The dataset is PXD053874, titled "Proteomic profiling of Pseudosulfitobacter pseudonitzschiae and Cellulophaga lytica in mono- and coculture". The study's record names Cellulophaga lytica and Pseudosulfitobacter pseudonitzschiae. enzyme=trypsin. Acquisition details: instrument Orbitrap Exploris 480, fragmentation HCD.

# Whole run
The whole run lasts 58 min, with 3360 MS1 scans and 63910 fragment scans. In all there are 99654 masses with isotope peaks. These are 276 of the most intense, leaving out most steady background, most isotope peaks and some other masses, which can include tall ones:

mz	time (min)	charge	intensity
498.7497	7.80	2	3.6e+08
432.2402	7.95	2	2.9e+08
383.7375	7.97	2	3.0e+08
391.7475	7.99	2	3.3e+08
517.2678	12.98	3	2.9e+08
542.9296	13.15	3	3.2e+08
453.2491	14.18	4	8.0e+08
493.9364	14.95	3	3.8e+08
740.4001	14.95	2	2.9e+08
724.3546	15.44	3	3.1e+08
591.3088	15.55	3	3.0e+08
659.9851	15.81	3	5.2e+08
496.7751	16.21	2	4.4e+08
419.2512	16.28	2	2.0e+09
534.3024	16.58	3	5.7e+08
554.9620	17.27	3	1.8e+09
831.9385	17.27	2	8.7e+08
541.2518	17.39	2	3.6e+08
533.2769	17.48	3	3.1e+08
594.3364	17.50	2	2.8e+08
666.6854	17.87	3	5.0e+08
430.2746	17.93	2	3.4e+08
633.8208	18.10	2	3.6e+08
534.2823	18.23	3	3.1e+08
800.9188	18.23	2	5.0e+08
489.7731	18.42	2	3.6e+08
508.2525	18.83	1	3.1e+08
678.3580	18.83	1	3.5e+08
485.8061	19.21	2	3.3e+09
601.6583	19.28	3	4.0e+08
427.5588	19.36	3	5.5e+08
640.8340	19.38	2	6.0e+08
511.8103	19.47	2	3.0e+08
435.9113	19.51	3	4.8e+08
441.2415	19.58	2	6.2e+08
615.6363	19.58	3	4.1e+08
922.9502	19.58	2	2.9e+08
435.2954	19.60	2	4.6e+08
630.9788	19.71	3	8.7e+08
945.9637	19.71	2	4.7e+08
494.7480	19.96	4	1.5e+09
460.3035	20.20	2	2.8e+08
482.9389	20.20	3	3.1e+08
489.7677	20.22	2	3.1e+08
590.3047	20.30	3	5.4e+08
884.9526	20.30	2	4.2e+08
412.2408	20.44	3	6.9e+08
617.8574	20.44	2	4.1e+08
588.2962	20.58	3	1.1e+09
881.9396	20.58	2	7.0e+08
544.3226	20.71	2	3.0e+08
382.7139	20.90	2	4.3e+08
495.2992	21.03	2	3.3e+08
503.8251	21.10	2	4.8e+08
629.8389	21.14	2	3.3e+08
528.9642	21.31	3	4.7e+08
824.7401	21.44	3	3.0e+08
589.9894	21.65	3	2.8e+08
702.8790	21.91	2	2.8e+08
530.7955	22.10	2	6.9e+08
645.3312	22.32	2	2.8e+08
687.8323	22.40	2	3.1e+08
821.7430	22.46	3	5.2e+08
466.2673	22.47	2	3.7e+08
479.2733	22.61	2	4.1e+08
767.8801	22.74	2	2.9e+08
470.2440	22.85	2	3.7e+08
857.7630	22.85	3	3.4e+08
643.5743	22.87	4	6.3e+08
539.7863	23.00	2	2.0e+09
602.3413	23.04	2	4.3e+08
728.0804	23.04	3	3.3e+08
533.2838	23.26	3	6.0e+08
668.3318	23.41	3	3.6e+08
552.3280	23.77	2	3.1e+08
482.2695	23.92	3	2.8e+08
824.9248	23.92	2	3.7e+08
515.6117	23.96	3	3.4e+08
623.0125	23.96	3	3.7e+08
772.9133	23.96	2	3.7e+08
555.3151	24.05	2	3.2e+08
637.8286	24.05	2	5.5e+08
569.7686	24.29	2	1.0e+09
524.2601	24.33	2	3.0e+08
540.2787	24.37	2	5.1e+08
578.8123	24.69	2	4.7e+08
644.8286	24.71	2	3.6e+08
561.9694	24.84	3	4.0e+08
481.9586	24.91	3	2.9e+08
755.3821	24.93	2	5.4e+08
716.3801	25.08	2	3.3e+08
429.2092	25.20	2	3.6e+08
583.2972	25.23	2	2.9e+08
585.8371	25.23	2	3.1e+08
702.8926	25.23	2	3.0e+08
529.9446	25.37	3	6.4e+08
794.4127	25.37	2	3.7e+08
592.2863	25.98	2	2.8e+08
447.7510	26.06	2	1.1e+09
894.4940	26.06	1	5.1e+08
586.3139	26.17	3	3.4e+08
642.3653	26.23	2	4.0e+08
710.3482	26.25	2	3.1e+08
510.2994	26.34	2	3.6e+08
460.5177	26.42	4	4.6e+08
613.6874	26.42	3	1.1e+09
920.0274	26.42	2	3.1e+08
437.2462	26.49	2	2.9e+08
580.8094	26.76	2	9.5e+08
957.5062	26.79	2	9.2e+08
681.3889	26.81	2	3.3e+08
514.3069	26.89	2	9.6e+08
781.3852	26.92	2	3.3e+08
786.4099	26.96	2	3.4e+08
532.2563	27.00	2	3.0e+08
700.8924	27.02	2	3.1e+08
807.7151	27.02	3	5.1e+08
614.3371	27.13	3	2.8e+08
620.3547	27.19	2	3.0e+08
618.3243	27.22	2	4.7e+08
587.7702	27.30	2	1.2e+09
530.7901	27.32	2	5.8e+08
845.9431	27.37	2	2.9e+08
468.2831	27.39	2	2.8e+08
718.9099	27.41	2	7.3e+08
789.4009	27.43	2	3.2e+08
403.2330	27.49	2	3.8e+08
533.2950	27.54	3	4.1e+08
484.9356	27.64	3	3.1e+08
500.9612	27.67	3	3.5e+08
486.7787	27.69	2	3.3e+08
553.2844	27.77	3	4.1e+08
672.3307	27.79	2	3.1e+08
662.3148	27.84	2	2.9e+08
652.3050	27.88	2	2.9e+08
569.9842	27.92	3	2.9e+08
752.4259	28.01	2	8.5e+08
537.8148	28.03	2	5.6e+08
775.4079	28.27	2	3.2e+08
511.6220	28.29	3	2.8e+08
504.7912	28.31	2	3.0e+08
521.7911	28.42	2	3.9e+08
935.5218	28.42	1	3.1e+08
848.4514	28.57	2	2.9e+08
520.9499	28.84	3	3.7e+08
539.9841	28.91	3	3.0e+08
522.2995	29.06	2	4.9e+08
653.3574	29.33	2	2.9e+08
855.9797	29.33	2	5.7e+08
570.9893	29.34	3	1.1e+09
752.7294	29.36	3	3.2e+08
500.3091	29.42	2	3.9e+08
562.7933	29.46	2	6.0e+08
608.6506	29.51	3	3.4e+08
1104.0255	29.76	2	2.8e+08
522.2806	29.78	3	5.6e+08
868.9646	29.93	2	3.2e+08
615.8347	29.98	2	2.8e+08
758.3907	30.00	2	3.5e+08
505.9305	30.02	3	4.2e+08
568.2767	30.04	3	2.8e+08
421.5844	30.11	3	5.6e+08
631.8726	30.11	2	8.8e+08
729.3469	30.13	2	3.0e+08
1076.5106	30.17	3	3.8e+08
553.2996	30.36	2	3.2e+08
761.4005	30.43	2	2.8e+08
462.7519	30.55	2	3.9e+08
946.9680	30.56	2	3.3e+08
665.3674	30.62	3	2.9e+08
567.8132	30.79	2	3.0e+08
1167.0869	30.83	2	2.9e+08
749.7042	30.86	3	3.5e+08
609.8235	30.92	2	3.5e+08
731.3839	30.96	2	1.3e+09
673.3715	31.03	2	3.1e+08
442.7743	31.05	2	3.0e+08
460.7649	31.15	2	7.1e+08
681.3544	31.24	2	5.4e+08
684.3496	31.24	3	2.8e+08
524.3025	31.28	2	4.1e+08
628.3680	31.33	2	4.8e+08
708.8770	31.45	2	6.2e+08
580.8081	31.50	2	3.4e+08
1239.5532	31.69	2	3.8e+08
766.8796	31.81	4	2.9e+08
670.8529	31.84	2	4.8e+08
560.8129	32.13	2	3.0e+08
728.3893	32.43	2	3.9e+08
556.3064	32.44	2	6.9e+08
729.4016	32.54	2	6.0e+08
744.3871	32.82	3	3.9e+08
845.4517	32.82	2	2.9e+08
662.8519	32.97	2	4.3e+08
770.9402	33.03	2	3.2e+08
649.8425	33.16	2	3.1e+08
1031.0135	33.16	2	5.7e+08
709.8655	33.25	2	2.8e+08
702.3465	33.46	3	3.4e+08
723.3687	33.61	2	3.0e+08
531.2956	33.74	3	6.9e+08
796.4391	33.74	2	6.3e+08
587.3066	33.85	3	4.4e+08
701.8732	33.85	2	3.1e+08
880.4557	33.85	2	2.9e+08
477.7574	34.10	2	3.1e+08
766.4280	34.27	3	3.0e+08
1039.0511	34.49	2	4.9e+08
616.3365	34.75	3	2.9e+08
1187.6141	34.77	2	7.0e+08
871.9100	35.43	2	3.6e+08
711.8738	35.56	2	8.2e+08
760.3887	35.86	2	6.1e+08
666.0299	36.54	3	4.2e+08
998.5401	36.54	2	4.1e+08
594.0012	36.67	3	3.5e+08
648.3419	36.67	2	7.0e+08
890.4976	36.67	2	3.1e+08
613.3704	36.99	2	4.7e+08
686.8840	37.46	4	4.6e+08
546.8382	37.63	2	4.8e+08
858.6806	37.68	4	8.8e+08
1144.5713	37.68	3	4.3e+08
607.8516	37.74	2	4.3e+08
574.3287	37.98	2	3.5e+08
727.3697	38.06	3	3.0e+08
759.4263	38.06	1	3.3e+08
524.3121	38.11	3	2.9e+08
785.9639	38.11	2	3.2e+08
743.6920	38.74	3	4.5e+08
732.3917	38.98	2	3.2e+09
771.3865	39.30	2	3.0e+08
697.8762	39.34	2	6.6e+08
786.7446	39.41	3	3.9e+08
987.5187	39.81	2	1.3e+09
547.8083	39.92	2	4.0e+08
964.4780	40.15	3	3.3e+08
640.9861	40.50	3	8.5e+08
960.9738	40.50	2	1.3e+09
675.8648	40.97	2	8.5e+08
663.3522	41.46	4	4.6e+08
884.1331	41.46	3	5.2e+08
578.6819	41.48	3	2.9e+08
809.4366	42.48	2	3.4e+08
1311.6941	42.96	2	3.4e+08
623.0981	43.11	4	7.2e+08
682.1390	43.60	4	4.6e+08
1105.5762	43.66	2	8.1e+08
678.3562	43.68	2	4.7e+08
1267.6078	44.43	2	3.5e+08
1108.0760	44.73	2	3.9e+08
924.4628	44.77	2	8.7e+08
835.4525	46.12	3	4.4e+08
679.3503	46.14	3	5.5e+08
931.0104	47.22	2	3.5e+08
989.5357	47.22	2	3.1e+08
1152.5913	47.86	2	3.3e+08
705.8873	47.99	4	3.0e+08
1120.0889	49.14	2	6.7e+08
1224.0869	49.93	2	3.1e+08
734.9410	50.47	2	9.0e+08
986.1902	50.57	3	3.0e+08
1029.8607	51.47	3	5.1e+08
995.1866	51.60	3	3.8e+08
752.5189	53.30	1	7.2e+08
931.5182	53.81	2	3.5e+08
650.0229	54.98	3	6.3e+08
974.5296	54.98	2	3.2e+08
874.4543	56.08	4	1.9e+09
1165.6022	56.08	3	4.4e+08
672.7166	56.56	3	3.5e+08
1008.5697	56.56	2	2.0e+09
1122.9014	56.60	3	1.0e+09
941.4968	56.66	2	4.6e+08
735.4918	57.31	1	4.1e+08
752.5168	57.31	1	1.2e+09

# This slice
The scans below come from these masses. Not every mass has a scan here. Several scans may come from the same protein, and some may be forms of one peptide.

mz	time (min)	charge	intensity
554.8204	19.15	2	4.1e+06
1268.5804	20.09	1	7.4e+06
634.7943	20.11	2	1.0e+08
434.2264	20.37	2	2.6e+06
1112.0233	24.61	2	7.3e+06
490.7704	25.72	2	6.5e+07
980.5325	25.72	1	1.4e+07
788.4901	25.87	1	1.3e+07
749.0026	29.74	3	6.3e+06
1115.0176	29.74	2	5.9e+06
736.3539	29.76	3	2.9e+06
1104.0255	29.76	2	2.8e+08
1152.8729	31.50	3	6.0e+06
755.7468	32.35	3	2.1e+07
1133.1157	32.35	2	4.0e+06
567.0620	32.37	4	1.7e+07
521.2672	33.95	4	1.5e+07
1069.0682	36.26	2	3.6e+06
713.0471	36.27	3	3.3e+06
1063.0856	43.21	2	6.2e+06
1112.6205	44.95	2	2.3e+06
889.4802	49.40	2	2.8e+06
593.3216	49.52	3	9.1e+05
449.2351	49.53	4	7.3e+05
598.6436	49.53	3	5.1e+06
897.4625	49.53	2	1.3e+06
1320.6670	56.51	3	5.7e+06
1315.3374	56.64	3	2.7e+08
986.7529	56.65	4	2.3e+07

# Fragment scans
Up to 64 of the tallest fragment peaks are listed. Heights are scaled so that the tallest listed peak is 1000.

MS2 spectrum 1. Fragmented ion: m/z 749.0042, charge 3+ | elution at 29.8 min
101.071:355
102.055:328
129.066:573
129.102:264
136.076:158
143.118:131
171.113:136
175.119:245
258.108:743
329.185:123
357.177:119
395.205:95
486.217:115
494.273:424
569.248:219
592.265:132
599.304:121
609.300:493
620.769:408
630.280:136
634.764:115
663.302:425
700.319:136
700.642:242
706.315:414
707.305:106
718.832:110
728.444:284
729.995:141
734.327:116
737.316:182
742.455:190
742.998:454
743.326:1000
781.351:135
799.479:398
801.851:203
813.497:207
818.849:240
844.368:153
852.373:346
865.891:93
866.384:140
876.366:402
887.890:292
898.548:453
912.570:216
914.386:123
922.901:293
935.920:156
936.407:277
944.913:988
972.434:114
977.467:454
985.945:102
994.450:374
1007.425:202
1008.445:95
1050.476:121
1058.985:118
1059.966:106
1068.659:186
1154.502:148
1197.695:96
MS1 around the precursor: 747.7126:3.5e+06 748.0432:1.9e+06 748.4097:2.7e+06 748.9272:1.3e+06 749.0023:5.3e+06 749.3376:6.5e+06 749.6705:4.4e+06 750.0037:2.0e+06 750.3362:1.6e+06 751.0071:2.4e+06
Possible sequences: unidentified

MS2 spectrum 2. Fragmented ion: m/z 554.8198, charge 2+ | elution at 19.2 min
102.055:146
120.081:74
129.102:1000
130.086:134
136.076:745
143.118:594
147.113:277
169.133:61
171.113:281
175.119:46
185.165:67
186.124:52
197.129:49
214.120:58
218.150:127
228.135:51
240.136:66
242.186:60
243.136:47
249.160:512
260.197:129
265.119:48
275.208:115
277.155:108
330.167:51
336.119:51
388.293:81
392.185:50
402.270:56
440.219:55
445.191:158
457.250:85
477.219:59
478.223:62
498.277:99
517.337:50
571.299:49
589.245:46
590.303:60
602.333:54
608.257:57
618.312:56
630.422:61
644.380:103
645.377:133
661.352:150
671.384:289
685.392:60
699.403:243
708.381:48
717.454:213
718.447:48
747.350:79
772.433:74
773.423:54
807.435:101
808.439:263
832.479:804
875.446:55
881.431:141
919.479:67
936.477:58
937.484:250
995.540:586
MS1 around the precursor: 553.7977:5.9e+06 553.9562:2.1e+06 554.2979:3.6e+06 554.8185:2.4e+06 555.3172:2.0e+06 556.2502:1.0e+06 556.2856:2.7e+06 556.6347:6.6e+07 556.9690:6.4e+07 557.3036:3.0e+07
Possible sequences: {"IYDSLEIKK": "near certain"}
Identified fragments: imm(E) at 102.055; y(1)-H2O at 129.102; y(1)-NH3 at 130.086; imm(Y) at 136.076; y(1) at 147.113; a(2) at 249.160; y(2) at 275.208; b(2) at 277.155; internal SLE at 330.167; y(3) at 388.293; b(3) at 392.185; internal DSLE at 445.191; y(8)^2+ at 498.277; y(4) at 517.337; y(5) at 630.422; y(6) at 717.454; y(7) at 832.479; y(8) at 995.540

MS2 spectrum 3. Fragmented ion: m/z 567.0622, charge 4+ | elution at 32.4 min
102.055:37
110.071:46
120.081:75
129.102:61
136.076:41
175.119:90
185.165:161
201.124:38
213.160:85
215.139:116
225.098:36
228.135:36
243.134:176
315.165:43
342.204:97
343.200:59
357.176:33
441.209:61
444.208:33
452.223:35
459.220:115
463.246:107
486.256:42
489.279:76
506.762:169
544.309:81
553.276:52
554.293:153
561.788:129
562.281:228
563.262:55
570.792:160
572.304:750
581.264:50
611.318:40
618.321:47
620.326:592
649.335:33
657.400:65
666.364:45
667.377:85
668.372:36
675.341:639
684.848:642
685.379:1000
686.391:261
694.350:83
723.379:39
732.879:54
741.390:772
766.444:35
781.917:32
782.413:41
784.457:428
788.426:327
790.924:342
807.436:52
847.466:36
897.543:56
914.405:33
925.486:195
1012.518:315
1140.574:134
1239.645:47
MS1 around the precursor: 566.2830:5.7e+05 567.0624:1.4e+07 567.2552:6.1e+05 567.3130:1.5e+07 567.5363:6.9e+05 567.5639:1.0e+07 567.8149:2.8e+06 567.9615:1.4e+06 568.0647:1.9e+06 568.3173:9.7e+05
Possible sequences: {"KADGSILVLEVQSHIGENTVR": "near certain"}
Identified fragments: imm(E) at 102.055; imm(H) at 110.071; y(1) at 175.119; internal LV-CO at 185.165; internal SI at 201.124; internal LV at 213.160; internal LE-CO at 215.139; internal SH at 225.098; internal VQ at 228.135; internal LE at 243.134; b(3) at 315.165; internal VLE at 342.204; b(7)^2+ at 343.200; internal EVQ at 357.176; b(5)-H2O at 441.209; internal EVQS at 444.208; internal VQSH at 452.223; b(5) at 459.220; y(8)^2+ at 463.246; y(4) at 489.279; y(9)^2+ at 506.762; a(6) at 544.309; b(6)-H2O at 554.293; y(10)-H2O^2+ at 561.788; y(10)-NH3^2+ at 562.281; y(10)^2+ at 570.792; b(6) at 572.304; y(11)-H2O^2+ at 611.318; y(5) at 618.321; y(11)^2+ at 620.326; b(7)-H2O at 667.377; y(6) at 675.341; y(12)^2+ at 684.848; y(13)-NH3^2+ at 732.879; y(13)^2+ at 741.390; b(8)-H2O at 766.444; y(14)-H2O^2+ at 781.917; y(14)-NH3^2+ at 782.413; b(8) at 784.457; y(7) at 788.426; y(14)^2+ at 790.924; y(15)^2+ at 847.466; b(9) at 897.543; y(8) at 925.486; y(9) at 1012.518; y(10) at 1140.574; y(11) at 1239.645

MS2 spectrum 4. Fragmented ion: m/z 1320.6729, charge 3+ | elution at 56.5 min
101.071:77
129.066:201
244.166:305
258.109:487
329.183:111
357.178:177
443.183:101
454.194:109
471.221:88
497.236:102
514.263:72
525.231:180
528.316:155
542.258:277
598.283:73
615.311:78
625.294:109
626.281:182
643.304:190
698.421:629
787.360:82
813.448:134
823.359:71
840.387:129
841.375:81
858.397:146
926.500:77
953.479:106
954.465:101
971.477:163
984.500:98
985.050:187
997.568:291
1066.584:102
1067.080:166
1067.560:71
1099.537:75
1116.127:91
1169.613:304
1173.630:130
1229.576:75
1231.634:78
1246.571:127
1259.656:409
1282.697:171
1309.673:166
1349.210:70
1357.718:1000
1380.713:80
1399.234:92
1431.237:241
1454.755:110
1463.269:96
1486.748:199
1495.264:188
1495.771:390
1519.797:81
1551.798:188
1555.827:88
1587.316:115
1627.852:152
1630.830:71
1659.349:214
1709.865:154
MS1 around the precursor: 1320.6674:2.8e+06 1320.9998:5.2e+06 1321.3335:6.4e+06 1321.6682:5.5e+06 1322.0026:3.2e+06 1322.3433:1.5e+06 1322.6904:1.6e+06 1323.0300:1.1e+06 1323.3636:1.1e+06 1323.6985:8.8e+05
Possible sequences: {"GAEVNATGSAIQM[Oxidation]PVGDDVYGRLFNVIGDAIDGLGNLPK": "near certain"}
Identified fragments: a(2) at 101.071; b(2) at 129.066; y(2) at 244.166; b(3) at 258.109; a(4) at 329.183; b(4) at 357.178; b(5)-NH3 at 454.194; b(5) at 471.221; a(6) at 514.263; b(6)-NH3 at 525.231; y(5) at 528.316; b(6) at 542.258; a(7) at 615.311; b(7)-H2O at 625.294; b(7)-NH3 at 626.281; b(7) at 643.304; y(7) at 698.421; b(9) at 787.360; y(8) at 813.448; b(10)-H2O at 840.387; b(10)-NH3 at 841.375; b(10) at 858.397; b(11)-H2O at 953.479; b(11)-NH3 at 954.465; b(11) at 971.477; y(19)^2+ at 985.050; y(10) at 997.568; y(20)^2+ at 1066.584; y(20)^2+ isotope at 1067.080; b(12) at 1099.537; y(21)^2+ at 1116.127; y(12) at 1169.613; y(22)^2+ at 1173.630; b(13) at 1246.571; y(24)^2+ at 1259.656; y(13) at 1282.697; y(26)-NH3^2+ at 1349.210; y(26)^2+ at 1357.718; y(27)-CH4SO^2+ at 1399.234; y(27)^2+ at 1431.237; y(28)-CH4SO^2+ at 1463.269; y(28)-NH3^2+ at 1486.748; y(28)^2+ at 1495.264; y(28)^2+ isotope at 1495.771; y(29)-CH4SO^2+ at 1519.797; y(29)^2+ at 1551.798; y(30)^2+ at 1587.316; y(31)^2+ at 1630.830; y(32)^2+ at 1659.349; y(33)^2+ at 1709.865

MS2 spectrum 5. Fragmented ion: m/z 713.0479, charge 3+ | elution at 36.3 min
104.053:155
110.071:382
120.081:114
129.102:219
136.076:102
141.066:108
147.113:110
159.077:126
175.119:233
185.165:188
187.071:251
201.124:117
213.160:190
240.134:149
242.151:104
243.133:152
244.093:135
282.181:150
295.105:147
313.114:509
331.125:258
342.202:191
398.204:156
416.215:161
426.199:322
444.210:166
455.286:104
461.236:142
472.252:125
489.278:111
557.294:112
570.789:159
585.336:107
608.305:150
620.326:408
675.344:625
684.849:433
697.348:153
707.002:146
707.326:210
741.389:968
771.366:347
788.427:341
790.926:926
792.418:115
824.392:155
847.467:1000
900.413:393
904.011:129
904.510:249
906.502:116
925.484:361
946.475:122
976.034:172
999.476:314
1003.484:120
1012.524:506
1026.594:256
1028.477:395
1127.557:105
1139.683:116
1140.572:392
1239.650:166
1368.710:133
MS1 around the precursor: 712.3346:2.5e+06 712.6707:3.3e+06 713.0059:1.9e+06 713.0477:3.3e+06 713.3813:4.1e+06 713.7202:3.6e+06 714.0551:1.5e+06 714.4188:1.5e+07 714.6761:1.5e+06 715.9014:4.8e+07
Against scan 3, the neutral mass is about 128.10 Da lighter. Shared peaks include scan 3's y(10), y(10)^2+, y(11), y(11)^2+, y(12)^2+, y(13)^2+, y(14)^2+ and y(15)^2+. Moved by the same mass: scan 3's b(3) to 187.071 (b(2) here), b(5) to 331.125 (b(4) here), b(6) to 444.210 (b(5) here).
Possible sequences: {"ADGSILVLEVQSHIGENTVR": "near certain"}
Identified fragments: imm(H) at 110.071; a(2) at 159.077; y(1) at 175.119; internal LV-CO at 185.165; b(2) at 187.071; internal SI at 201.124; internal LV at 213.160; internal LE at 243.133; b(3) at 244.093; b(4)-H2O at 313.114; b(4) at 331.125; internal VLE at 342.202; a(5) at 416.215; b(5)-H2O at 426.199; b(5) at 444.210; internal LVLE at 455.286; y(4)-NH3 at 472.252; y(4) at 489.278; b(6) at 557.294; y(10)^2+ at 570.789; y(11)^2+ at 620.326; y(6) at 675.344; y(12)^2+ at 684.849; y(13)^2+ at 741.389; y(7) at 788.427; y(14)^2+ at 790.926; y(15)^2+ at 847.467; y(16)^2+ at 904.011; y(16)^2+ isotope at 904.510; y(8) at 925.484; y(18)^2+ at 976.034; y(9) at 1012.524; y(10) at 1140.572; y(11) at 1239.650

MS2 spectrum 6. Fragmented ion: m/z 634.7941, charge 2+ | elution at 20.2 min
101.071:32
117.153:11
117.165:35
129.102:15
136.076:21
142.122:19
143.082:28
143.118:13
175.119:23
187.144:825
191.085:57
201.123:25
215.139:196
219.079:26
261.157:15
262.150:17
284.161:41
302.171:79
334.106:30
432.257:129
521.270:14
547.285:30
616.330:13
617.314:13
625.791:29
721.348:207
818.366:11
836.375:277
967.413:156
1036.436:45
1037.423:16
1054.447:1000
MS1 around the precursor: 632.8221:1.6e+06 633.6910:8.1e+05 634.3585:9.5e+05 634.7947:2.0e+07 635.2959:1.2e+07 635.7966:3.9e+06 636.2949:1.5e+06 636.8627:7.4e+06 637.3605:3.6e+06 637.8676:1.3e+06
Possible sequences: {"TISMDSSDGLSR": "near certain"}
Identified fragments: y(1) at 175.119; a(2) at 187.144; internal SM-CO at 191.085; internal IS at 201.123; b(2) at 215.139; internal SM at 219.079; y(2) at 262.150; b(3)-H2O at 284.161; b(3) at 302.171; internal SMD at 334.106; y(4) at 432.257; y(5) at 547.285; precursor-H2O^2+ at 625.791; y(7) at 721.348; y(8)-H2O at 818.366; y(8) at 836.375; y(9) at 967.413; y(10)-H2O at 1036.436; y(10)-NH3 at 1037.423; y(10) at 1054.447

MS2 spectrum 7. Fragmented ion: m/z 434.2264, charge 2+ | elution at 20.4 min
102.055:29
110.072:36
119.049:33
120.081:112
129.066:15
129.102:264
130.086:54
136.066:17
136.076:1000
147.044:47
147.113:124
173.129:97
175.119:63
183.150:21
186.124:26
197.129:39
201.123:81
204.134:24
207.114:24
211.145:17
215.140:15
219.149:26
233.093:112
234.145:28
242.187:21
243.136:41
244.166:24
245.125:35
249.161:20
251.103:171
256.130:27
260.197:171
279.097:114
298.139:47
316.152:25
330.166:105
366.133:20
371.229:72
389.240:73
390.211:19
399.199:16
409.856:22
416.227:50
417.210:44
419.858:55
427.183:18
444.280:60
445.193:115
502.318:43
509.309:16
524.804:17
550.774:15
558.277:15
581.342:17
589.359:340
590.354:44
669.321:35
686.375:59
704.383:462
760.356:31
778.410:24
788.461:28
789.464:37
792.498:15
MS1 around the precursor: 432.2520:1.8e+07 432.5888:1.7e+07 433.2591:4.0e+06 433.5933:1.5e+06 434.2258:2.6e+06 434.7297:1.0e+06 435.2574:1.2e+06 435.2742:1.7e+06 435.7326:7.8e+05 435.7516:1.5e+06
Possible sequences: {"YDSLEIK": "near certain"}
Identified fragments: imm(E) at 102.055; y(1)-H2O at 129.102; y(1)-NH3 at 130.086; imm(Y) at 136.076; y(1) at 147.113; internal SL-CO at 173.129; internal SL at 201.123; internal LE-CO at 215.140; y(2)-H2O at 242.187; internal LE at 243.136; a(2) at 251.103; y(2) at 260.197; b(2) at 279.097; internal DSL-H2O at 298.139; internal DSL at 316.152; internal SLE at 330.166; b(3) at 366.133; y(3)-H2O at 371.229; y(3) at 389.240; internal DSLE at 445.193; y(4) at 502.318; y(5) at 589.359; y(6)-H2O at 686.375; y(6) at 704.383

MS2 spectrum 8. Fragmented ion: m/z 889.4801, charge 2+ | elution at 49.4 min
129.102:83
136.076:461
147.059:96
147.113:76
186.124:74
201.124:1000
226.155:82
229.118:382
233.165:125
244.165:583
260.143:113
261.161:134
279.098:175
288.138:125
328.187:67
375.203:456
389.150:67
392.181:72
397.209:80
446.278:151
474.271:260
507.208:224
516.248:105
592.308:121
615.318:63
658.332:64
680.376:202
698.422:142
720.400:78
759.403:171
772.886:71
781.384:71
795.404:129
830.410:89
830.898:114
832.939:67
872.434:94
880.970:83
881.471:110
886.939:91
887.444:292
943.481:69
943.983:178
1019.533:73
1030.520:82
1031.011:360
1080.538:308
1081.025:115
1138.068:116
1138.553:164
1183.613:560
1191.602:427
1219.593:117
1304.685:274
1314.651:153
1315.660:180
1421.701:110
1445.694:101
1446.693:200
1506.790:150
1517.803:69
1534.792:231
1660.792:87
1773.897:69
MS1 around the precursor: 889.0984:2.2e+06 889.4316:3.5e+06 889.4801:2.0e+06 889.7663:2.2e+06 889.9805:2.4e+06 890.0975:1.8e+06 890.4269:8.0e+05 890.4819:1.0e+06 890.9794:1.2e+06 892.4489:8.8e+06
Possible sequences: {"LFNVIGDAIDGLGNLPK and a sodium ion in place of a proton (+21.982 Da), position not fixed by the fragments": "very likely"}
Identified fragments: y(1)-H2O at 129.102; y(1) at 147.113; y(2)-H2O at 226.155; a(2) at 233.165; y(2) at 244.165; b(2) at 261.161; b(3) at 375.203; a(4) at 446.278; b(4) at 474.271; y(7) at 698.422; y(15)^2+ at 759.403; b(7) at 781.384; y(16)^2+ at 832.939; precursor-NH3^2+ at 880.970; precursor-NH3^2+ isotope at 881.471; b(10) at 1080.538; y(12) at 1191.602; y(13) at 1304.685; b(14) at 1421.701; a(15) at 1506.790; y(15) at 1517.803; b(15) at 1534.792

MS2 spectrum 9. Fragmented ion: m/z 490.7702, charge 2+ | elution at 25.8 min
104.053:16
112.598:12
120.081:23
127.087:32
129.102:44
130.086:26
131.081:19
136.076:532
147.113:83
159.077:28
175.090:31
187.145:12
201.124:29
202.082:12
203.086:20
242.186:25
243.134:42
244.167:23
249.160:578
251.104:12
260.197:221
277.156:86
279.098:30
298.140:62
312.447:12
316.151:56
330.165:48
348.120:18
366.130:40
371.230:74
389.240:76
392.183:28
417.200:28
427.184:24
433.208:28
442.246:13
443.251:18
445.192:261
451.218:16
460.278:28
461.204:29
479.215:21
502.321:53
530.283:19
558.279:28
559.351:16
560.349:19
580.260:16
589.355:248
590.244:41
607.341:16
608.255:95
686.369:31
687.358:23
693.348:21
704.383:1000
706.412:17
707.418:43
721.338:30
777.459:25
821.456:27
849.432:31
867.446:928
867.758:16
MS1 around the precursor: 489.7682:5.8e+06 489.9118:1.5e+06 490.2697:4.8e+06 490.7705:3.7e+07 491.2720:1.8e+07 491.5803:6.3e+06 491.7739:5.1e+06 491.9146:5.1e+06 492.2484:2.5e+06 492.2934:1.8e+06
Relative to scan 7, the neutral mass is about 113.09 Da heavier. Recurring here: that scan's y(1), y(2), y(3), y(4), y(5) and y(6). Shifted by that mass: scan 7's b(2) to 392.183 (b(3) here), b(3) to 479.215 (b(4) here).
Possible sequences: {"IYDSLEIK": "near certain"}
Identified fragments: y(1)-H2O at 129.102; y(1)-NH3 at 130.086; imm(Y) at 136.076; y(1) at 147.113; internal SL at 201.124; y(2)-H2O at 242.186; internal LE at 243.134; a(2) at 249.160; internal YD-CO at 251.104; y(2) at 260.197; b(2) at 277.156; internal YD at 279.098; internal DSL-H2O at 298.140; internal DSL at 316.151; internal SLE at 330.165; internal YDS-H2O at 348.120; internal YDS at 366.130; y(3)-H2O at 371.230; y(3) at 389.240; b(3) at 392.183; internal SLEI at 443.251; internal DSLE at 445.192; a(4) at 451.218; b(4)-H2O at 461.204; b(4) at 479.215; y(4) at 502.321; y(5) at 589.355; y(6)-H2O at 686.369; y(6)-NH3 at 687.358; a(6) at 693.348; y(6) at 704.383; b(6) at 721.338; y(7)-H2O at 849.432; y(7) at 867.446

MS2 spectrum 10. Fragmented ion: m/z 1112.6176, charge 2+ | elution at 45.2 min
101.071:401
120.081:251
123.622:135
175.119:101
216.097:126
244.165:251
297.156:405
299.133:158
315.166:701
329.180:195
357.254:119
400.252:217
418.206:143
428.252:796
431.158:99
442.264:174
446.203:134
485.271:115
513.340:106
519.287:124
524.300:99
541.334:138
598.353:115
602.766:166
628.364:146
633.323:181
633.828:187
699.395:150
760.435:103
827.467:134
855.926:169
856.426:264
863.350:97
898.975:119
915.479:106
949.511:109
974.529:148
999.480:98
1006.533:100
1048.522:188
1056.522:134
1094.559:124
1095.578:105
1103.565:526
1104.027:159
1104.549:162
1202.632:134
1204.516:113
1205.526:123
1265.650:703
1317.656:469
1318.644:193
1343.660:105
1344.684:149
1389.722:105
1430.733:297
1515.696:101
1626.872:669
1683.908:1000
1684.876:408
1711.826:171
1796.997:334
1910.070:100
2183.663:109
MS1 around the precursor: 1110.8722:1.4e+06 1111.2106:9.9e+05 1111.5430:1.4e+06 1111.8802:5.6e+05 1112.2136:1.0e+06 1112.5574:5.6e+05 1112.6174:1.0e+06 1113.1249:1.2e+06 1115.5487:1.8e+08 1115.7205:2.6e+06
Possible sequences: {"VSQIIGPVIDVEFQAGVDLPK": "near certain"}
Identified fragments: imm(Q) at 101.071; imm(F) at 120.081; internal SQ at 216.097; y(2) at 244.165; b(3)-H2O at 297.156; b(3) at 315.166; internal SQI at 329.180; y(3) at 357.254; a(4) at 400.252; b(4) at 428.252; internal SQII at 442.264; a(5) at 513.340; b(5)-NH3 at 524.300; b(5) at 541.334; b(6) at 598.353; y(6) at 628.364; y(7) at 699.395; y(8) at 827.467; y(9) at 974.529; y(10) at 1103.565; y(11) at 1202.632; y(12) at 1317.656; y(13) at 1430.733; y(15) at 1626.872; y(16) at 1683.908; y(17) at 1796.997; y(18) at 1910.070

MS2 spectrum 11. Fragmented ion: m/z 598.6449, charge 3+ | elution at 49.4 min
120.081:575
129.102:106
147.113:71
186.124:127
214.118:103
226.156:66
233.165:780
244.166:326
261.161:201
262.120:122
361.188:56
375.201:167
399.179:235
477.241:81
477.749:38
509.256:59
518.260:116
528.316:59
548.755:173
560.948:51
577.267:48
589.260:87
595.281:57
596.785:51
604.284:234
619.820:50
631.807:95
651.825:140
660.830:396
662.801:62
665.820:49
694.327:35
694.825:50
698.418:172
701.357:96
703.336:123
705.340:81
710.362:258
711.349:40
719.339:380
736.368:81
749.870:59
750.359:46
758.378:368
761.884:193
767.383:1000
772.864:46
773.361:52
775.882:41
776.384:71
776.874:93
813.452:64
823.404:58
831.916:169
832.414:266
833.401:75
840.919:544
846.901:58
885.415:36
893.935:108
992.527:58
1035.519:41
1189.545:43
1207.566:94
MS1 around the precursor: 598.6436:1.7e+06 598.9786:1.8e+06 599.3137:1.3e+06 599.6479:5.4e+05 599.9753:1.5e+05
Against scan 8, this peptide measures about 15.97 Da heavier. Shared peaks include that scan's b(2), b(3), y(1), y(2) and y(7). Shifted by that mass, divided by the ion's charge: scan 8's y(12) to 1207.566, y(15)^2+ to 767.383, y(16)^2+ to 840.919.
Possible sequences: {"LFNVIGDAIDGLGNLPK plus a calcium ion in place of two protons (+37.947 Da), site not determined": "very likely"}
Identified fragments: imm(F) at 120.081; y(1)-H2O at 129.102; y(1) at 147.113; internal NV-CO at 186.124; internal NV at 214.118; y(2)-H2O at 226.156; a(2) at 233.165; y(2) at 244.166; b(2) at 261.161; internal FN at 262.120; internal FNV at 361.188; b(3) at 375.201; y(10)-H2O^2+ at 509.256; y(10)^2+ at 518.260; y(5) at 528.316; y(16)^3+ at 560.948; y(12)-H2O^2+ at 595.281; y(12)^2+ at 604.284; y(13)-H2O^2+ at 651.825; y(13)^2+ at 660.830; y(7) at 698.418; y(14)-H2O^2+ at 701.357; y(14)^2+ at 710.362; y(15)-H2O^2+ at 758.378; y(15)^2+ at 767.383; y(16)-H2O^2+ at 831.916; y(16)-NH3^2+ at 832.414; y(16)^2+ at 840.919; y(10) at 1035.519; y(12)-H2O at 1189.545; y(12) at 1207.566

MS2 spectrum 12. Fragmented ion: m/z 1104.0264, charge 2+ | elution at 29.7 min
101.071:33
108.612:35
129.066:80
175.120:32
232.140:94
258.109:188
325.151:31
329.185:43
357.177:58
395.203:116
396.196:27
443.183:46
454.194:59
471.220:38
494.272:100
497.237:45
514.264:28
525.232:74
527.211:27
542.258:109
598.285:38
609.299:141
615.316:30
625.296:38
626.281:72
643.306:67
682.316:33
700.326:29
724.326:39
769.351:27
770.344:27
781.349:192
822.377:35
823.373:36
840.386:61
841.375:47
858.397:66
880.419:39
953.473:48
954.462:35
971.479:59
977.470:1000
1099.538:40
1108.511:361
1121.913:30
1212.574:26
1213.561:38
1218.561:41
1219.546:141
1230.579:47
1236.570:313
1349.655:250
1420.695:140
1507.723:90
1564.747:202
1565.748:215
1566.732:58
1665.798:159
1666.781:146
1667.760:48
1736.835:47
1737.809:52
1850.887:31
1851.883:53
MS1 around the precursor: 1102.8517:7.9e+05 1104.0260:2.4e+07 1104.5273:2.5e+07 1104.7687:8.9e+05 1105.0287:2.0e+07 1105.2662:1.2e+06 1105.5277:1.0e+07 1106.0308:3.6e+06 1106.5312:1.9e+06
Relative to scan 4, the neutral mass is about 1752.96 Da lighter. Recurring here: that scan's b(3), b(4), b(5), b(6), b(7), b(10), b(11) and b(12).
Possible sequences: {"GAEVNATGSAIQMPVGDDVYGR": "near certain"}
Identified fragments: a(2) at 101.071; b(2) at 129.066; y(1) at 175.120; y(2) at 232.140; b(3) at 258.109; a(4) at 329.185; b(4) at 357.177; y(3) at 395.203; b(5)-NH3 at 454.194; b(5) at 471.220; y(4) at 494.272; a(6) at 514.264; b(6)-NH3 at 525.232; b(6) at 542.258; y(5) at 609.299; b(7)-H2O at 625.296; b(7)-NH3 at 626.281; b(7) at 643.306; b(8)-H2O at 682.316; b(8) at 700.326; y(6) at 724.326; b(9)-H2O at 769.351; y(7) at 781.349; b(10)-H2O at 840.386; b(10)-NH3 at 841.375; b(10) at 858.397; y(8) at 880.419; b(11)-H2O at 953.473; b(11)-NH3 at 954.462; b(11) at 971.479; y(9) at 977.470; b(12) at 1099.538; y(10) at 1108.511; b(13)-H2O at 1212.574; b(13)-NH3 at 1213.561; y(11)-H2O at 1218.561; y(11)-NH3 at 1219.546; b(13) at 1230.579; y(11) at 1236.570; y(12) at 1349.655; y(13) at 1420.695; y(14) at 1507.723; y(15) at 1564.747; y(15) isotope at 1565.748; y(16) at 1665.798; y(17) at 1736.835; y(18) at 1850.887; y(18) isotope at 1851.883

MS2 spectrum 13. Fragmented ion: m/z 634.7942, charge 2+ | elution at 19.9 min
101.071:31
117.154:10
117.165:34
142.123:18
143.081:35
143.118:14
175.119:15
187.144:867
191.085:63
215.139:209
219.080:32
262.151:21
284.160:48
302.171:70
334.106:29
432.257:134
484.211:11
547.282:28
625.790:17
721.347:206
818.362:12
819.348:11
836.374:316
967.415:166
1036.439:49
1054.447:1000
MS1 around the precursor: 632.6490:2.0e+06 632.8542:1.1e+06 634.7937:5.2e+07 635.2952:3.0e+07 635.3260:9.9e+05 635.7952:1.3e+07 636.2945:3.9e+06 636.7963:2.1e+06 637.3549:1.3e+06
The same precursor as scan 6 and at about the same time. The peaks in common include that scan's y(1), y(2), y(4), y(5), y(7), y(8), y(9) and y(10).
Possible sequences: {"TISMDSSDGLSR": "near certain"}
Identified fragments: y(1) at 175.119; a(2) at 187.144; internal SM-CO at 191.085; b(2) at 215.139; internal SM at 219.080; y(2) at 262.151; b(3)-H2O at 284.160; b(3) at 302.171; internal SMD at 334.106; y(4) at 432.257; y(9)^2+ at 484.211; y(5) at 547.282; precursor-H2O^2+ at 625.790; y(7) at 721.347; y(8)-H2O at 818.362; y(8)-NH3 at 819.348; y(8) at 836.374; y(9) at 967.415; y(10)-H2O at 1036.439; y(10) at 1054.447

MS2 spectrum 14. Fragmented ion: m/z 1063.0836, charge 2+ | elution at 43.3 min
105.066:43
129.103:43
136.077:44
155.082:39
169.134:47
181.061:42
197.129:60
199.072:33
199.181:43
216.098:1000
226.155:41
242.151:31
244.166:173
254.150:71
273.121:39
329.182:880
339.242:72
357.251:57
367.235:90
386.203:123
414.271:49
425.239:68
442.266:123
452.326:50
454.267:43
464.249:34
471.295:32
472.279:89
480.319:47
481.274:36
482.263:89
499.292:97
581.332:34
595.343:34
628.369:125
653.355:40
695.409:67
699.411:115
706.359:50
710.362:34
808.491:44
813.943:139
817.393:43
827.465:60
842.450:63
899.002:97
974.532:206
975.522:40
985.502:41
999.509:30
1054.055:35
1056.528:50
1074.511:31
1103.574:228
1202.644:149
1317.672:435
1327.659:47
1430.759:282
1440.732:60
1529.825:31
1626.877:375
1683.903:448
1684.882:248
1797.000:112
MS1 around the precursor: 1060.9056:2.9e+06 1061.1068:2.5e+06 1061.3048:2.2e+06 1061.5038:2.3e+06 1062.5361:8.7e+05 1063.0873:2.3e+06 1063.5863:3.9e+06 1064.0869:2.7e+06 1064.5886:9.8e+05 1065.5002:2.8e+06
Against scan 10, the neutral mass is about 99.07 Da lighter. The peaks in common include scan 10's y(9), y(10), y(11), y(12), y(13), y(15), y(16) and y(17). Moved by the same mass: scan 10's b(3) to 216.098 (b(2) here), b(4) to 329.182 (b(3) here), b(5) to 442.266 (b(4) here), b(6) to 499.292 (b(5) here).
Possible sequences: {"SQIIGPVIDVEFQAGVDLPK": "near certain"}
Identified fragments: y(1)-H2O at 129.103; internal GP at 155.082; internal PV-CO at 169.134; internal PV at 197.129; b(2)-NH3 at 199.072; b(2) at 216.098; y(2)-H2O at 226.155; internal QI at 242.151; y(2) at 244.166; internal GPV at 254.150; b(3) at 329.182; y(3)-H2O at 339.242; y(3) at 357.251; internal IGPV at 367.235; a(4) at 414.271; b(4)-NH3 at 425.239; b(4) at 442.266; y(4)-H2O at 454.267; a(5) at 471.295; y(4) at 472.279; b(5)-H2O at 481.274; b(5)-NH3 at 482.263; b(5) at 499.292; y(6) at 628.369; internal PVIDVE at 653.355; b(7) at 695.409; y(7) at 699.411; b(8) at 808.491; y(15)^2+ at 813.943; y(8) at 827.465; y(16)^2+ at 842.450; y(17)^2+ at 899.002; y(9) at 974.532; y(10) at 1103.574; y(11) at 1202.644; y(12) at 1317.672; y(13) at 1430.759; y(14) at 1529.825; y(15) at 1626.877; y(16) at 1683.903; y(17) at 1797.000

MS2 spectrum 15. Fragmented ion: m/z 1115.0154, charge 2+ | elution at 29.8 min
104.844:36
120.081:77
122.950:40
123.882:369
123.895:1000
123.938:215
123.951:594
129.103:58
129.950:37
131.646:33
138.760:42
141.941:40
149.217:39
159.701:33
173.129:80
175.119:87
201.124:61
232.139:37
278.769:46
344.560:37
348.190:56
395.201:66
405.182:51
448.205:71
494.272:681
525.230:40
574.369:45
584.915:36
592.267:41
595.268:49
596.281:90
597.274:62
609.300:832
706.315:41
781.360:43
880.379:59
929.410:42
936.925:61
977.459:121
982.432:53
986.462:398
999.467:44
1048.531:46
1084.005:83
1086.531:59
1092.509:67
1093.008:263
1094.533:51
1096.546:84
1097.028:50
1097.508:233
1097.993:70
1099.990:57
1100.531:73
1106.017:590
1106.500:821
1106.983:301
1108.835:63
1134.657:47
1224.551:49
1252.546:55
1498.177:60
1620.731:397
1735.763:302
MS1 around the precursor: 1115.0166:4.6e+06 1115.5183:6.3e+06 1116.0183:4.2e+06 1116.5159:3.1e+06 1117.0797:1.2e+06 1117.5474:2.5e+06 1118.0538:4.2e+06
Possible sequences: unknown

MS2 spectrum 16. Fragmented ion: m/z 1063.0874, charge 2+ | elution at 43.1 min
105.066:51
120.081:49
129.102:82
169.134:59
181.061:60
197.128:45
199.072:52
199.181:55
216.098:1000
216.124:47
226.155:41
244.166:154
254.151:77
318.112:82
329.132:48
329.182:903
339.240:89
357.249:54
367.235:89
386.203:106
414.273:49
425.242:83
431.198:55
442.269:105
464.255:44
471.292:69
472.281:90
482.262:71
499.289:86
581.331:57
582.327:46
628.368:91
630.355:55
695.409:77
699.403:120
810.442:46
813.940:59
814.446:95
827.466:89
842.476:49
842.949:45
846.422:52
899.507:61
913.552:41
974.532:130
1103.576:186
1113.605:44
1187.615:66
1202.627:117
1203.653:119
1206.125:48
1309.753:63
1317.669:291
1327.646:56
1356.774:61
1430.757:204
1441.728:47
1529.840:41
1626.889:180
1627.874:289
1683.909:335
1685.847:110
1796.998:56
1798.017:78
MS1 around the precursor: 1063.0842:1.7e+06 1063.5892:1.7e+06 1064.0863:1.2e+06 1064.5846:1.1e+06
Same precursor as scan 14 and at about the same time. Recurring here: scan 14's y(11), y(12), y(13), y(14), y(15), y(15)^2+, y(16) and y(17).
Possible sequences: {"SQIIGPVIDVEFQAGVDLPK": "near certain"}
Identified fragments: imm(F) at 120.081; y(1)-H2O at 129.102; internal PV-CO at 169.134; internal PV at 197.128; b(2)-NH3 at 199.072; b(2) at 216.098; y(2)-H2O at 226.155; y(2) at 244.166; internal GPV at 254.151; b(3) at 329.182; y(3)-H2O at 339.240; y(3) at 357.249; internal IGPV at 367.235; a(4) at 414.273; b(4)-NH3 at 425.242; b(4) at 442.269; a(5) at 471.292; y(4) at 472.281; b(5)-NH3 at 482.262; b(5) at 499.289; y(6) at 628.368; b(7) at 695.409; y(7) at 699.403; y(8)-NH3 at 810.442; y(15)^2+ at 813.940; y(15)^2+ isotope at 814.446; y(8) at 827.466; y(9) at 974.532; y(10) at 1103.576; y(11) at 1202.627; y(12) at 1317.669; y(13) at 1430.757; y(14) at 1529.840; y(15) at 1626.889; y(16) at 1683.909; y(17) at 1796.998

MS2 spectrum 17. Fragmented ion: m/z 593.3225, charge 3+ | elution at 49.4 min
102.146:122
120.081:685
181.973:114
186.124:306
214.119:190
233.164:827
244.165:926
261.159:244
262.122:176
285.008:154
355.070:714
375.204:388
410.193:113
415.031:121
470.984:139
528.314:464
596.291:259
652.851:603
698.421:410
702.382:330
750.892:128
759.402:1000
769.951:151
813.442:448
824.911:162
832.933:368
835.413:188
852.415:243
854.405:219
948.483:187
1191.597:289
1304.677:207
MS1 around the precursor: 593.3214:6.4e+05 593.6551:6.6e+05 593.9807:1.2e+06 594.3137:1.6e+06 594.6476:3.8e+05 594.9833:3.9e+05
Possible sequences: not identified

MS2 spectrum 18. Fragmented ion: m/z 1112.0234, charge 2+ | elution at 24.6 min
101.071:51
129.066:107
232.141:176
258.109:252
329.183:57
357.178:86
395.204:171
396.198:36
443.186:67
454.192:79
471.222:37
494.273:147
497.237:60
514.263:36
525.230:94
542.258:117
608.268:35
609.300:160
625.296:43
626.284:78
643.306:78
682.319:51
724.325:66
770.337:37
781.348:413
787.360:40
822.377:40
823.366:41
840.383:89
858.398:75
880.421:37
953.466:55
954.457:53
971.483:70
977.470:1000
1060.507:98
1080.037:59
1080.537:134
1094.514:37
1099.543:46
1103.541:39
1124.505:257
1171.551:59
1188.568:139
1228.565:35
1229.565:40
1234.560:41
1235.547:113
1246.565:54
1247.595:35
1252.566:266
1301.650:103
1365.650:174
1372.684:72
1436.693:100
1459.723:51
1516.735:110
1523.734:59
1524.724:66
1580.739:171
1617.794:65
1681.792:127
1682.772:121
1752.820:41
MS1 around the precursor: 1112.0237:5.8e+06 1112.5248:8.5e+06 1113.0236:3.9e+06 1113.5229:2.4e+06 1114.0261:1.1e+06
Compared with scan 12, the neutral mass is about 15.99 Da heavier. Shared peaks include that scan's y(2), y(3), y(4), y(5), y(6), y(7), y(8) and y(9). Shifted by that mass: that scan's b(13) to 1246.565, y(10) to 1124.505, y(11) to 1252.566, y(12) to 1365.650, y(13) to 1436.693.
Possible sequences: {"GAEVNATGSAIQM[Oxidation]PVGDDVYGR": "near certain"}
Identified fragments: a(2) at 101.071; b(2) at 129.066; y(2) at 232.141; b(3) at 258.109; a(4) at 329.183; b(4) at 357.178; y(3) at 395.204; b(5)-NH3 at 454.192; b(5) at 471.222; y(4) at 494.273; a(6) at 514.263; b(6)-NH3 at 525.230; b(6) at 542.258; y(5) at 609.300; b(7)-H2O at 625.296; b(7)-NH3 at 626.284; b(7) at 643.306; b(8)-H2O at 682.319; y(6) at 724.325; b(9)-NH3 at 770.337; y(7) at 781.348; b(9) at 787.360; b(10)-H2O at 840.383; b(10) at 858.398; y(8) at 880.421; b(11)-H2O at 953.466; b(11)-NH3 at 954.457; b(11) at 971.483; y(9) at 977.470; y(10)-CH4SO at 1060.507; b(12) at 1099.543; y(10) at 1124.505; y(11)-CH4SO at 1188.568; b(13)-H2O at 1228.565; b(13)-H2O isotope at 1229.565; y(11)-H2O at 1234.560; y(11)-NH3 at 1235.547; b(13) at 1246.565; y(11) at 1252.566; y(12)-CH4SO at 1301.650; y(12) at 1365.650; y(13)-CH4SO at 1372.684; y(13) at 1436.693; y(14)-CH4SO at 1459.723; y(15)-CH4SO at 1516.735; y(15) at 1580.739; y(16)-CH4SO at 1617.794; y(16) at 1681.792; y(17) at 1752.820

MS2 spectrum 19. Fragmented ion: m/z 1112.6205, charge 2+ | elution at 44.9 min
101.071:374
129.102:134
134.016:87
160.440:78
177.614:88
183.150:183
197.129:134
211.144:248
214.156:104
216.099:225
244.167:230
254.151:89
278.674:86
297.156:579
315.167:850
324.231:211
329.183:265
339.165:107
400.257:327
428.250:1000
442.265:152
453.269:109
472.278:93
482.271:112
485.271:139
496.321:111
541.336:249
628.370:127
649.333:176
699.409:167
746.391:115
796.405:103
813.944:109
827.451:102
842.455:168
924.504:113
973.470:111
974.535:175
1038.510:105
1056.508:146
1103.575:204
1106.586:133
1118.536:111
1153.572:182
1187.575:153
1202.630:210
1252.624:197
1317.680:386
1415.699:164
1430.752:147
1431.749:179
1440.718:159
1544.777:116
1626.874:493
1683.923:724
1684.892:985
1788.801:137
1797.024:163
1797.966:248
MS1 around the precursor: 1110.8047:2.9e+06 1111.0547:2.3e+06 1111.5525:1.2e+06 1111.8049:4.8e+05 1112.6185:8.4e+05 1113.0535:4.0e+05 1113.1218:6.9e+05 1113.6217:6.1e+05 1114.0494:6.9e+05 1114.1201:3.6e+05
Same precursor as scan 10 and at about the same time. Recurring here: that scan's y(8), y(9), y(10), y(11), y(12), y(13), y(15) and y(16).
Possible sequences: {"VSQIIGPVIDVEFQAGVDLPK": "near certain"}
Identified fragments: imm(Q) at 101.071; y(1)-H2O at 129.102; internal LP-CO at 183.150; internal PV at 197.129; internal LP at 211.144; internal SQ at 216.099; y(2) at 244.167; internal GPV at 254.151; b(3)-H2O at 297.156; b(3) at 315.167; internal SQI at 329.183; a(4) at 400.257; b(4) at 428.250; internal SQII at 442.265; y(4) at 472.278; b(5) at 541.336; y(6) at 628.370; y(7) at 699.409; y(15)^2+ at 813.944; y(8) at 827.451; y(16)^2+ at 842.455; y(9) at 974.535; y(10) at 1103.575; y(11) at 1202.630; y(12) at 1317.680; y(13) at 1430.752; y(13) isotope at 1431.749; y(15) at 1626.874; y(16) at 1683.923

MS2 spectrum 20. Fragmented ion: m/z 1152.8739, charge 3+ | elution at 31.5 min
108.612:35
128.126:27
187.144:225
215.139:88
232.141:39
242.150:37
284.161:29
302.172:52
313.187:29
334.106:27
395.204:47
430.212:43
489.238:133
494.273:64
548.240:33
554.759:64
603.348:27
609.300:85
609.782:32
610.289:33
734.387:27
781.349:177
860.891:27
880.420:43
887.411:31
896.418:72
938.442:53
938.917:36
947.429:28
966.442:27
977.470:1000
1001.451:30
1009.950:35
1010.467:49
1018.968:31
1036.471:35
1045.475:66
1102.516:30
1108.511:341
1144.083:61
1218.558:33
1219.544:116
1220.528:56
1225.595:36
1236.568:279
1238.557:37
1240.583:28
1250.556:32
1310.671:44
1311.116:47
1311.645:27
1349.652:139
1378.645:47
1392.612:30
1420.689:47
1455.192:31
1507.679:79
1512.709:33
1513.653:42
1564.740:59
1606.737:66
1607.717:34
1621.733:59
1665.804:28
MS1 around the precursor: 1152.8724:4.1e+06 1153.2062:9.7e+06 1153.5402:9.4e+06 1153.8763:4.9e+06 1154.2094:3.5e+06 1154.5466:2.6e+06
Against scan 12, the neutral mass is about 1249.56 Da heavier. Shared peaks include that scan's y(8), y(9), y(10), y(11), y(12), y(13), y(15) and y(16). Shifted by that mass: that scan's b(2) to 1378.645 (b(14) here), b(3) to 1507.679 (b(15) here), b(4) to 1606.737 (b(16) here).
Possible sequences: {"TISMDSSDGLSRGAEVNATGSAIQMPVGDDVYGR": "near certain"}
Identified fragments: a(2) at 187.144; b(2) at 215.139; y(2) at 232.141; internal IQ at 242.150; b(3)-H2O at 284.161; b(3) at 302.172; internal AIQ at 313.187; internal SMD at 334.106; y(3) at 395.204; y(9)^2+ at 489.238; y(4) at 494.273; b(5) at 548.240; y(10)^2+ at 554.759; y(5) at 609.300; y(11)-H2O^2+ at 609.782; y(11)-H2O^2+ isotope at 610.289; y(7) at 781.349; b(17)^2+ at 860.891; y(8) at 880.420; b(18)-H2O^2+ at 887.411; b(18)^2+ at 896.418; b(20)-H2O^2+ at 966.442; y(9) at 977.470; b(21)-H2O^2+ at 1009.950; b(21)^2+ at 1018.968; b(22)-H2O^2+ at 1045.475; b(23)-NH3^2+ at 1102.516; y(10) at 1108.511; y(11)-H2O at 1218.558; y(11)-NH3 at 1219.544; y(24)^2+ at 1225.595; y(11) at 1236.568; b(25)^2+ at 1240.583; b(12) at 1250.556; y(12) at 1349.652; b(14) at 1378.645; y(13) at 1420.689; y(29)^2+ at 1455.192; b(15) at 1507.679; y(30)^2+ at 1512.709; y(15) at 1564.740; b(16) at 1606.737; y(32)^2+ at 1621.733; y(16) at 1665.804

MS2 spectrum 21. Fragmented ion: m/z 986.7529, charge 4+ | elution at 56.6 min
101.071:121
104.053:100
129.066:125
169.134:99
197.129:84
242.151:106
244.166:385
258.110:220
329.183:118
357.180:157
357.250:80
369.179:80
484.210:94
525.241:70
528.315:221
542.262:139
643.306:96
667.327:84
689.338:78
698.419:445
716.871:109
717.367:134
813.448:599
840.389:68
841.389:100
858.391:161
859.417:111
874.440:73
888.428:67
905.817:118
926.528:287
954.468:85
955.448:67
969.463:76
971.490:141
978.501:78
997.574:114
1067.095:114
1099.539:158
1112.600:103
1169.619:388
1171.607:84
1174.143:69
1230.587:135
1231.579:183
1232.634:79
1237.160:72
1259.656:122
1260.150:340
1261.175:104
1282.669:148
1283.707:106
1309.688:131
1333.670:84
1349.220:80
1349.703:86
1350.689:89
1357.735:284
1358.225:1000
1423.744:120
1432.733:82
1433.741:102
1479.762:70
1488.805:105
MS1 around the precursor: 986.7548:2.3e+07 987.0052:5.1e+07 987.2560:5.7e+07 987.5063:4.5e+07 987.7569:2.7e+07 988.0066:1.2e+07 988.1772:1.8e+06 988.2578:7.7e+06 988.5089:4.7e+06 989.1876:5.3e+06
Relative to scan 4, this peptide measures about 16.01 Da lighter. Shared peaks include scan 4's y(2), y(5), y(7), y(8), y(10), y(12), y(24)^2+ and y(26)^2+.
Possible sequences: {"GAEVNATGSAIQMPVGDDVYGRLFNVIGDAIDGLGNLPK": "near certain"}
Identified fragments: a(2) at 101.071; imm(M) at 104.053; b(2) at 129.066; internal PV-CO at 169.134; internal PV at 197.129; internal IQ at 242.151; y(2) at 244.166; b(3) at 258.110; a(4) at 329.183; b(4) at 357.180; y(3) at 357.250; internal PVGD at 369.179; b(6)-NH3 at 525.241; y(5) at 528.315; b(6) at 542.262; b(7) at 643.306; y(7) at 698.419; y(8) at 813.448; b(10)-H2O at 840.389; b(10) at 858.391; y(9) at 926.528; b(11)-NH3 at 954.468; b(11) at 971.490; y(10) at 997.574; b(12) at 1099.539; y(11) at 1112.600; y(12) at 1169.619; b(13) at 1230.587; y(24)^2+ at 1259.656; y(24)^2+ isotope at 1260.150; y(26)-NH3^2+ at 1349.220; y(26)^2+ at 1357.735

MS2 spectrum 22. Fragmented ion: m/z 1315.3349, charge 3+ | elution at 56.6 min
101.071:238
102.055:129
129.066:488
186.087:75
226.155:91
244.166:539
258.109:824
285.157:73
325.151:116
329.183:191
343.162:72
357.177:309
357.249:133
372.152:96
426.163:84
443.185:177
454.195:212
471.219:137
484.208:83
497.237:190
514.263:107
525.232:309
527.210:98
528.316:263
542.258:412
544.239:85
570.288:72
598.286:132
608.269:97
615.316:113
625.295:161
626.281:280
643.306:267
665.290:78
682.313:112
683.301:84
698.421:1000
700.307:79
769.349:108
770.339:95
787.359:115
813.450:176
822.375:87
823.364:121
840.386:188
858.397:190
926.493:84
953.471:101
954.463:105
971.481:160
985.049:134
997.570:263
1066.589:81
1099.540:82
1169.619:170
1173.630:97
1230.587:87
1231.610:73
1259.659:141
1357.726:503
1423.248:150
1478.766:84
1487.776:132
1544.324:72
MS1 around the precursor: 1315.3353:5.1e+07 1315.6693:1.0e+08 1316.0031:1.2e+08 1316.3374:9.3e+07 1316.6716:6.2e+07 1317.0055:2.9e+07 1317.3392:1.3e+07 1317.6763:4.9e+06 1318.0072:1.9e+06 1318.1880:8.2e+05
Same neutral mass as scan 21, at another charge and at about the same time. Shared peaks include scan 21's y(3), y(5), y(7), y(8), y(10), y(12), y(24)^2+ and y(26)^2+.
Possible sequences: {"GAEVNATGSAIQMPVGDDVYGRLFNVIGDAIDGLGNLPK": "near certain"}
Identified fragments: a(2) at 101.071; imm(E) at 102.055; b(2) at 129.066; internal NA at 186.087; y(2)-H2O at 226.155; y(2) at 244.166; b(3) at 258.109; internal VNA at 285.157; internal EVN-H2O at 325.151; a(4) at 329.183; internal EVN at 343.162; b(4) at 357.177; y(3) at 357.249; b(5)-NH3 at 454.195; b(5) at 471.219; internal PVGDD at 484.208; a(6) at 514.263; b(6)-NH3 at 525.232; y(5) at 528.316; b(6) at 542.258; b(7)-H2O at 625.295; b(7)-NH3 at 626.281; b(7) at 643.306; b(8)-H2O at 682.313; b(8)-NH3 at 683.301; y(7) at 698.421; b(9)-H2O at 769.349; b(9)-NH3 at 770.339; b(9) at 787.359; y(8) at 813.450; b(10)-H2O at 840.386; b(10) at 858.397; b(11)-H2O at 953.471; b(11)-NH3 at 954.463; b(11) at 971.481; y(19)^2+ at 985.049; y(10) at 997.570; y(20)^2+ at 1066.589; b(12) at 1099.540; y(12) at 1169.619; y(22)^2+ at 1173.630; b(13) at 1230.587; y(24)^2+ at 1259.659; y(26)^2+ at 1357.726

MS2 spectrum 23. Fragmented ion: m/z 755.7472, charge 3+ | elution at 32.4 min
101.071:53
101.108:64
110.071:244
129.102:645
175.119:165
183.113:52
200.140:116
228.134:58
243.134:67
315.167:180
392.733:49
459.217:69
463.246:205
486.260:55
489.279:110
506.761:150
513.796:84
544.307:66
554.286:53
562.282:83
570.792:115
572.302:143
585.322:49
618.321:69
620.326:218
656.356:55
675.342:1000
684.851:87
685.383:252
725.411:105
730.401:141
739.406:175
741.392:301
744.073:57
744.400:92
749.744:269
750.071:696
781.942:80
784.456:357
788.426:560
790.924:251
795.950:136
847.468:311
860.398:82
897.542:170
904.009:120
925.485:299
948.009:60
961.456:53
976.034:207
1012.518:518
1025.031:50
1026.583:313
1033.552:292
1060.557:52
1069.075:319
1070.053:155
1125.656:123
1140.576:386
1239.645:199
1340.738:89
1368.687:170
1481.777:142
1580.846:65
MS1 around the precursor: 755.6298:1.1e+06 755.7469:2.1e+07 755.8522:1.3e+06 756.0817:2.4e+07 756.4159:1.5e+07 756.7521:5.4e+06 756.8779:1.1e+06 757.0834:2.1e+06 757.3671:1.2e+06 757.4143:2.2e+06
The same neutral mass as scan 3, at another charge and at about the same time. Shared peaks include scan 3's y(10), y(10)^2+, y(11), y(11)^2+, y(12)^2+, y(13)^2+, y(14)^2+ and y(15)^2+.
Possible sequences: {"KADGSILVLEVQSHIGENTVR": "near certain"}
Identified fragments: imm(Q) at 101.071; a(1) at 101.108; imm(H) at 110.071; y(1) at 175.119; b(2)-NH3 at 183.113; b(2) at 200.140; internal VQ at 228.134; internal LE at 243.134; b(3) at 315.167; b(8)^2+ at 392.733; b(5) at 459.217; y(8)^2+ at 463.246; y(4) at 489.279; y(9)^2+ at 506.761; b(10)^2+ at 513.796; a(6) at 544.307; y(10)-NH3^2+ at 562.282; y(10)^2+ at 570.792; b(6) at 572.302; y(5) at 618.321; y(11)^2+ at 620.326; y(6) at 675.342; y(12)^2+ at 684.851; b(7) at 685.383; b(14)-H2O^2+ at 730.401; b(14)^2+ at 739.406; y(13)^2+ at 741.392; precursor-H2O^3+ at 749.744; precursor-NH3^3+ at 750.071; b(8) at 784.456; y(7) at 788.426; y(14)^2+ at 790.924; b(15)^2+ at 795.950; y(15)^2+ at 847.468; b(9) at 897.542; y(16)^2+ at 904.009; y(8) at 925.485; y(18)^2+ at 976.034; y(9) at 1012.518; y(19)-NH3^2+ at 1025.031; b(10) at 1026.583; y(19)^2+ at 1033.552; y(20)-NH3^2+ at 1060.557; y(20)^2+ at 1069.075; b(11) at 1125.656; y(10) at 1140.576; y(11) at 1239.645; b(13) at 1340.738; y(12) at 1368.687; y(13) at 1481.777; y(14) at 1580.846

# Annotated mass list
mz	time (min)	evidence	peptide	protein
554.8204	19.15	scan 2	IYDSLEIKK	atpD
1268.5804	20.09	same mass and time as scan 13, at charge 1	TISMDSSDGLSR	atpD
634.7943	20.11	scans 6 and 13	TISMDSSDGLSR	atpD
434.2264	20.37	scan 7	YDSLEIK	atpD
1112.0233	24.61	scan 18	GAEVNATGSAIQM[Oxidation]PVGDDVYGR	atpD
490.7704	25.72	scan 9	IYDSLEIK	atpD
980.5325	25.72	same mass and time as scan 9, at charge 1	IYDSLEIK	atpD
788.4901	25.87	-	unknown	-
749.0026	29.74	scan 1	unknown	-
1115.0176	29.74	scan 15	unknown	-
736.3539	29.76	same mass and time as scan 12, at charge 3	GAEVNATGSAIQMPVGDDVYGR	atpD
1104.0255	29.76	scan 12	GAEVNATGSAIQMPVGDDVYGR	atpD
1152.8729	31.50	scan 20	TISMDSSDGLSRGAEVNATGSAIQMPVGDDVYGR	atpD
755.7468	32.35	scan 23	KADGSILVLEVQSHIGENTVR	atpD
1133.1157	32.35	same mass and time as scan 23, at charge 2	KADGSILVLEVQSHIGENTVR	atpD
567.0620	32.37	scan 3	KADGSILVLEVQSHIGENTVR	atpD
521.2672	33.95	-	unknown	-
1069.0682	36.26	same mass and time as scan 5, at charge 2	ADGSILVLEVQSHIGENTVR	atpD
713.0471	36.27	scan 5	ADGSILVLEVQSHIGENTVR	atpD
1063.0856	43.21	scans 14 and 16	SQIIGPVIDVEFQAGVDLPK	atpD
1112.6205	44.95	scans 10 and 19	VSQIIGPVIDVEFQAGVDLPK	atpD
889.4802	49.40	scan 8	LFNVIGDAIDGLGNLPK plus a sodium ion in place of a proton (+21.982 Da), site not determined	atpD
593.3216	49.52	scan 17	unknown	-
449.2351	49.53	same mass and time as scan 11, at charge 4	LFNVIGDAIDGLGNLPK plus a calcium ion in place of two protons (+37.947 Da), site not determined	atpD
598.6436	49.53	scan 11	LFNVIGDAIDGLGNLPK, carrying a calcium ion in place of two protons (+37.947 Da) at an undetermined site	atpD
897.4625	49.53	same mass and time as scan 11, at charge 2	LFNVIGDAIDGLGNLPK plus a calcium ion in place of two protons (+37.947 Da), site not determined	atpD
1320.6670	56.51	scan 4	GAEVNATGSAIQM[Oxidation]PVGDDVYGRLFNVIGDAIDGLGNLPK	atpD
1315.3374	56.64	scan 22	GAEVNATGSAIQMPVGDDVYGRLFNVIGDAIDGLGNLPK	atpD
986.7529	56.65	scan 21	GAEVNATGSAIQMPVGDDVYGRLFNVIGDAIDGLGNLPK	atpD

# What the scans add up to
- Scans 2, 3, 4, 5, 6, 7, 8, 9, 10, 11, 12, 13, 14, 16, 18, 19, 20, 21, 22 and 23: 12 peptides of ATP synthase subunit beta (atpD, F0RER9). These scans cover residues 8-108 of its 502 residues.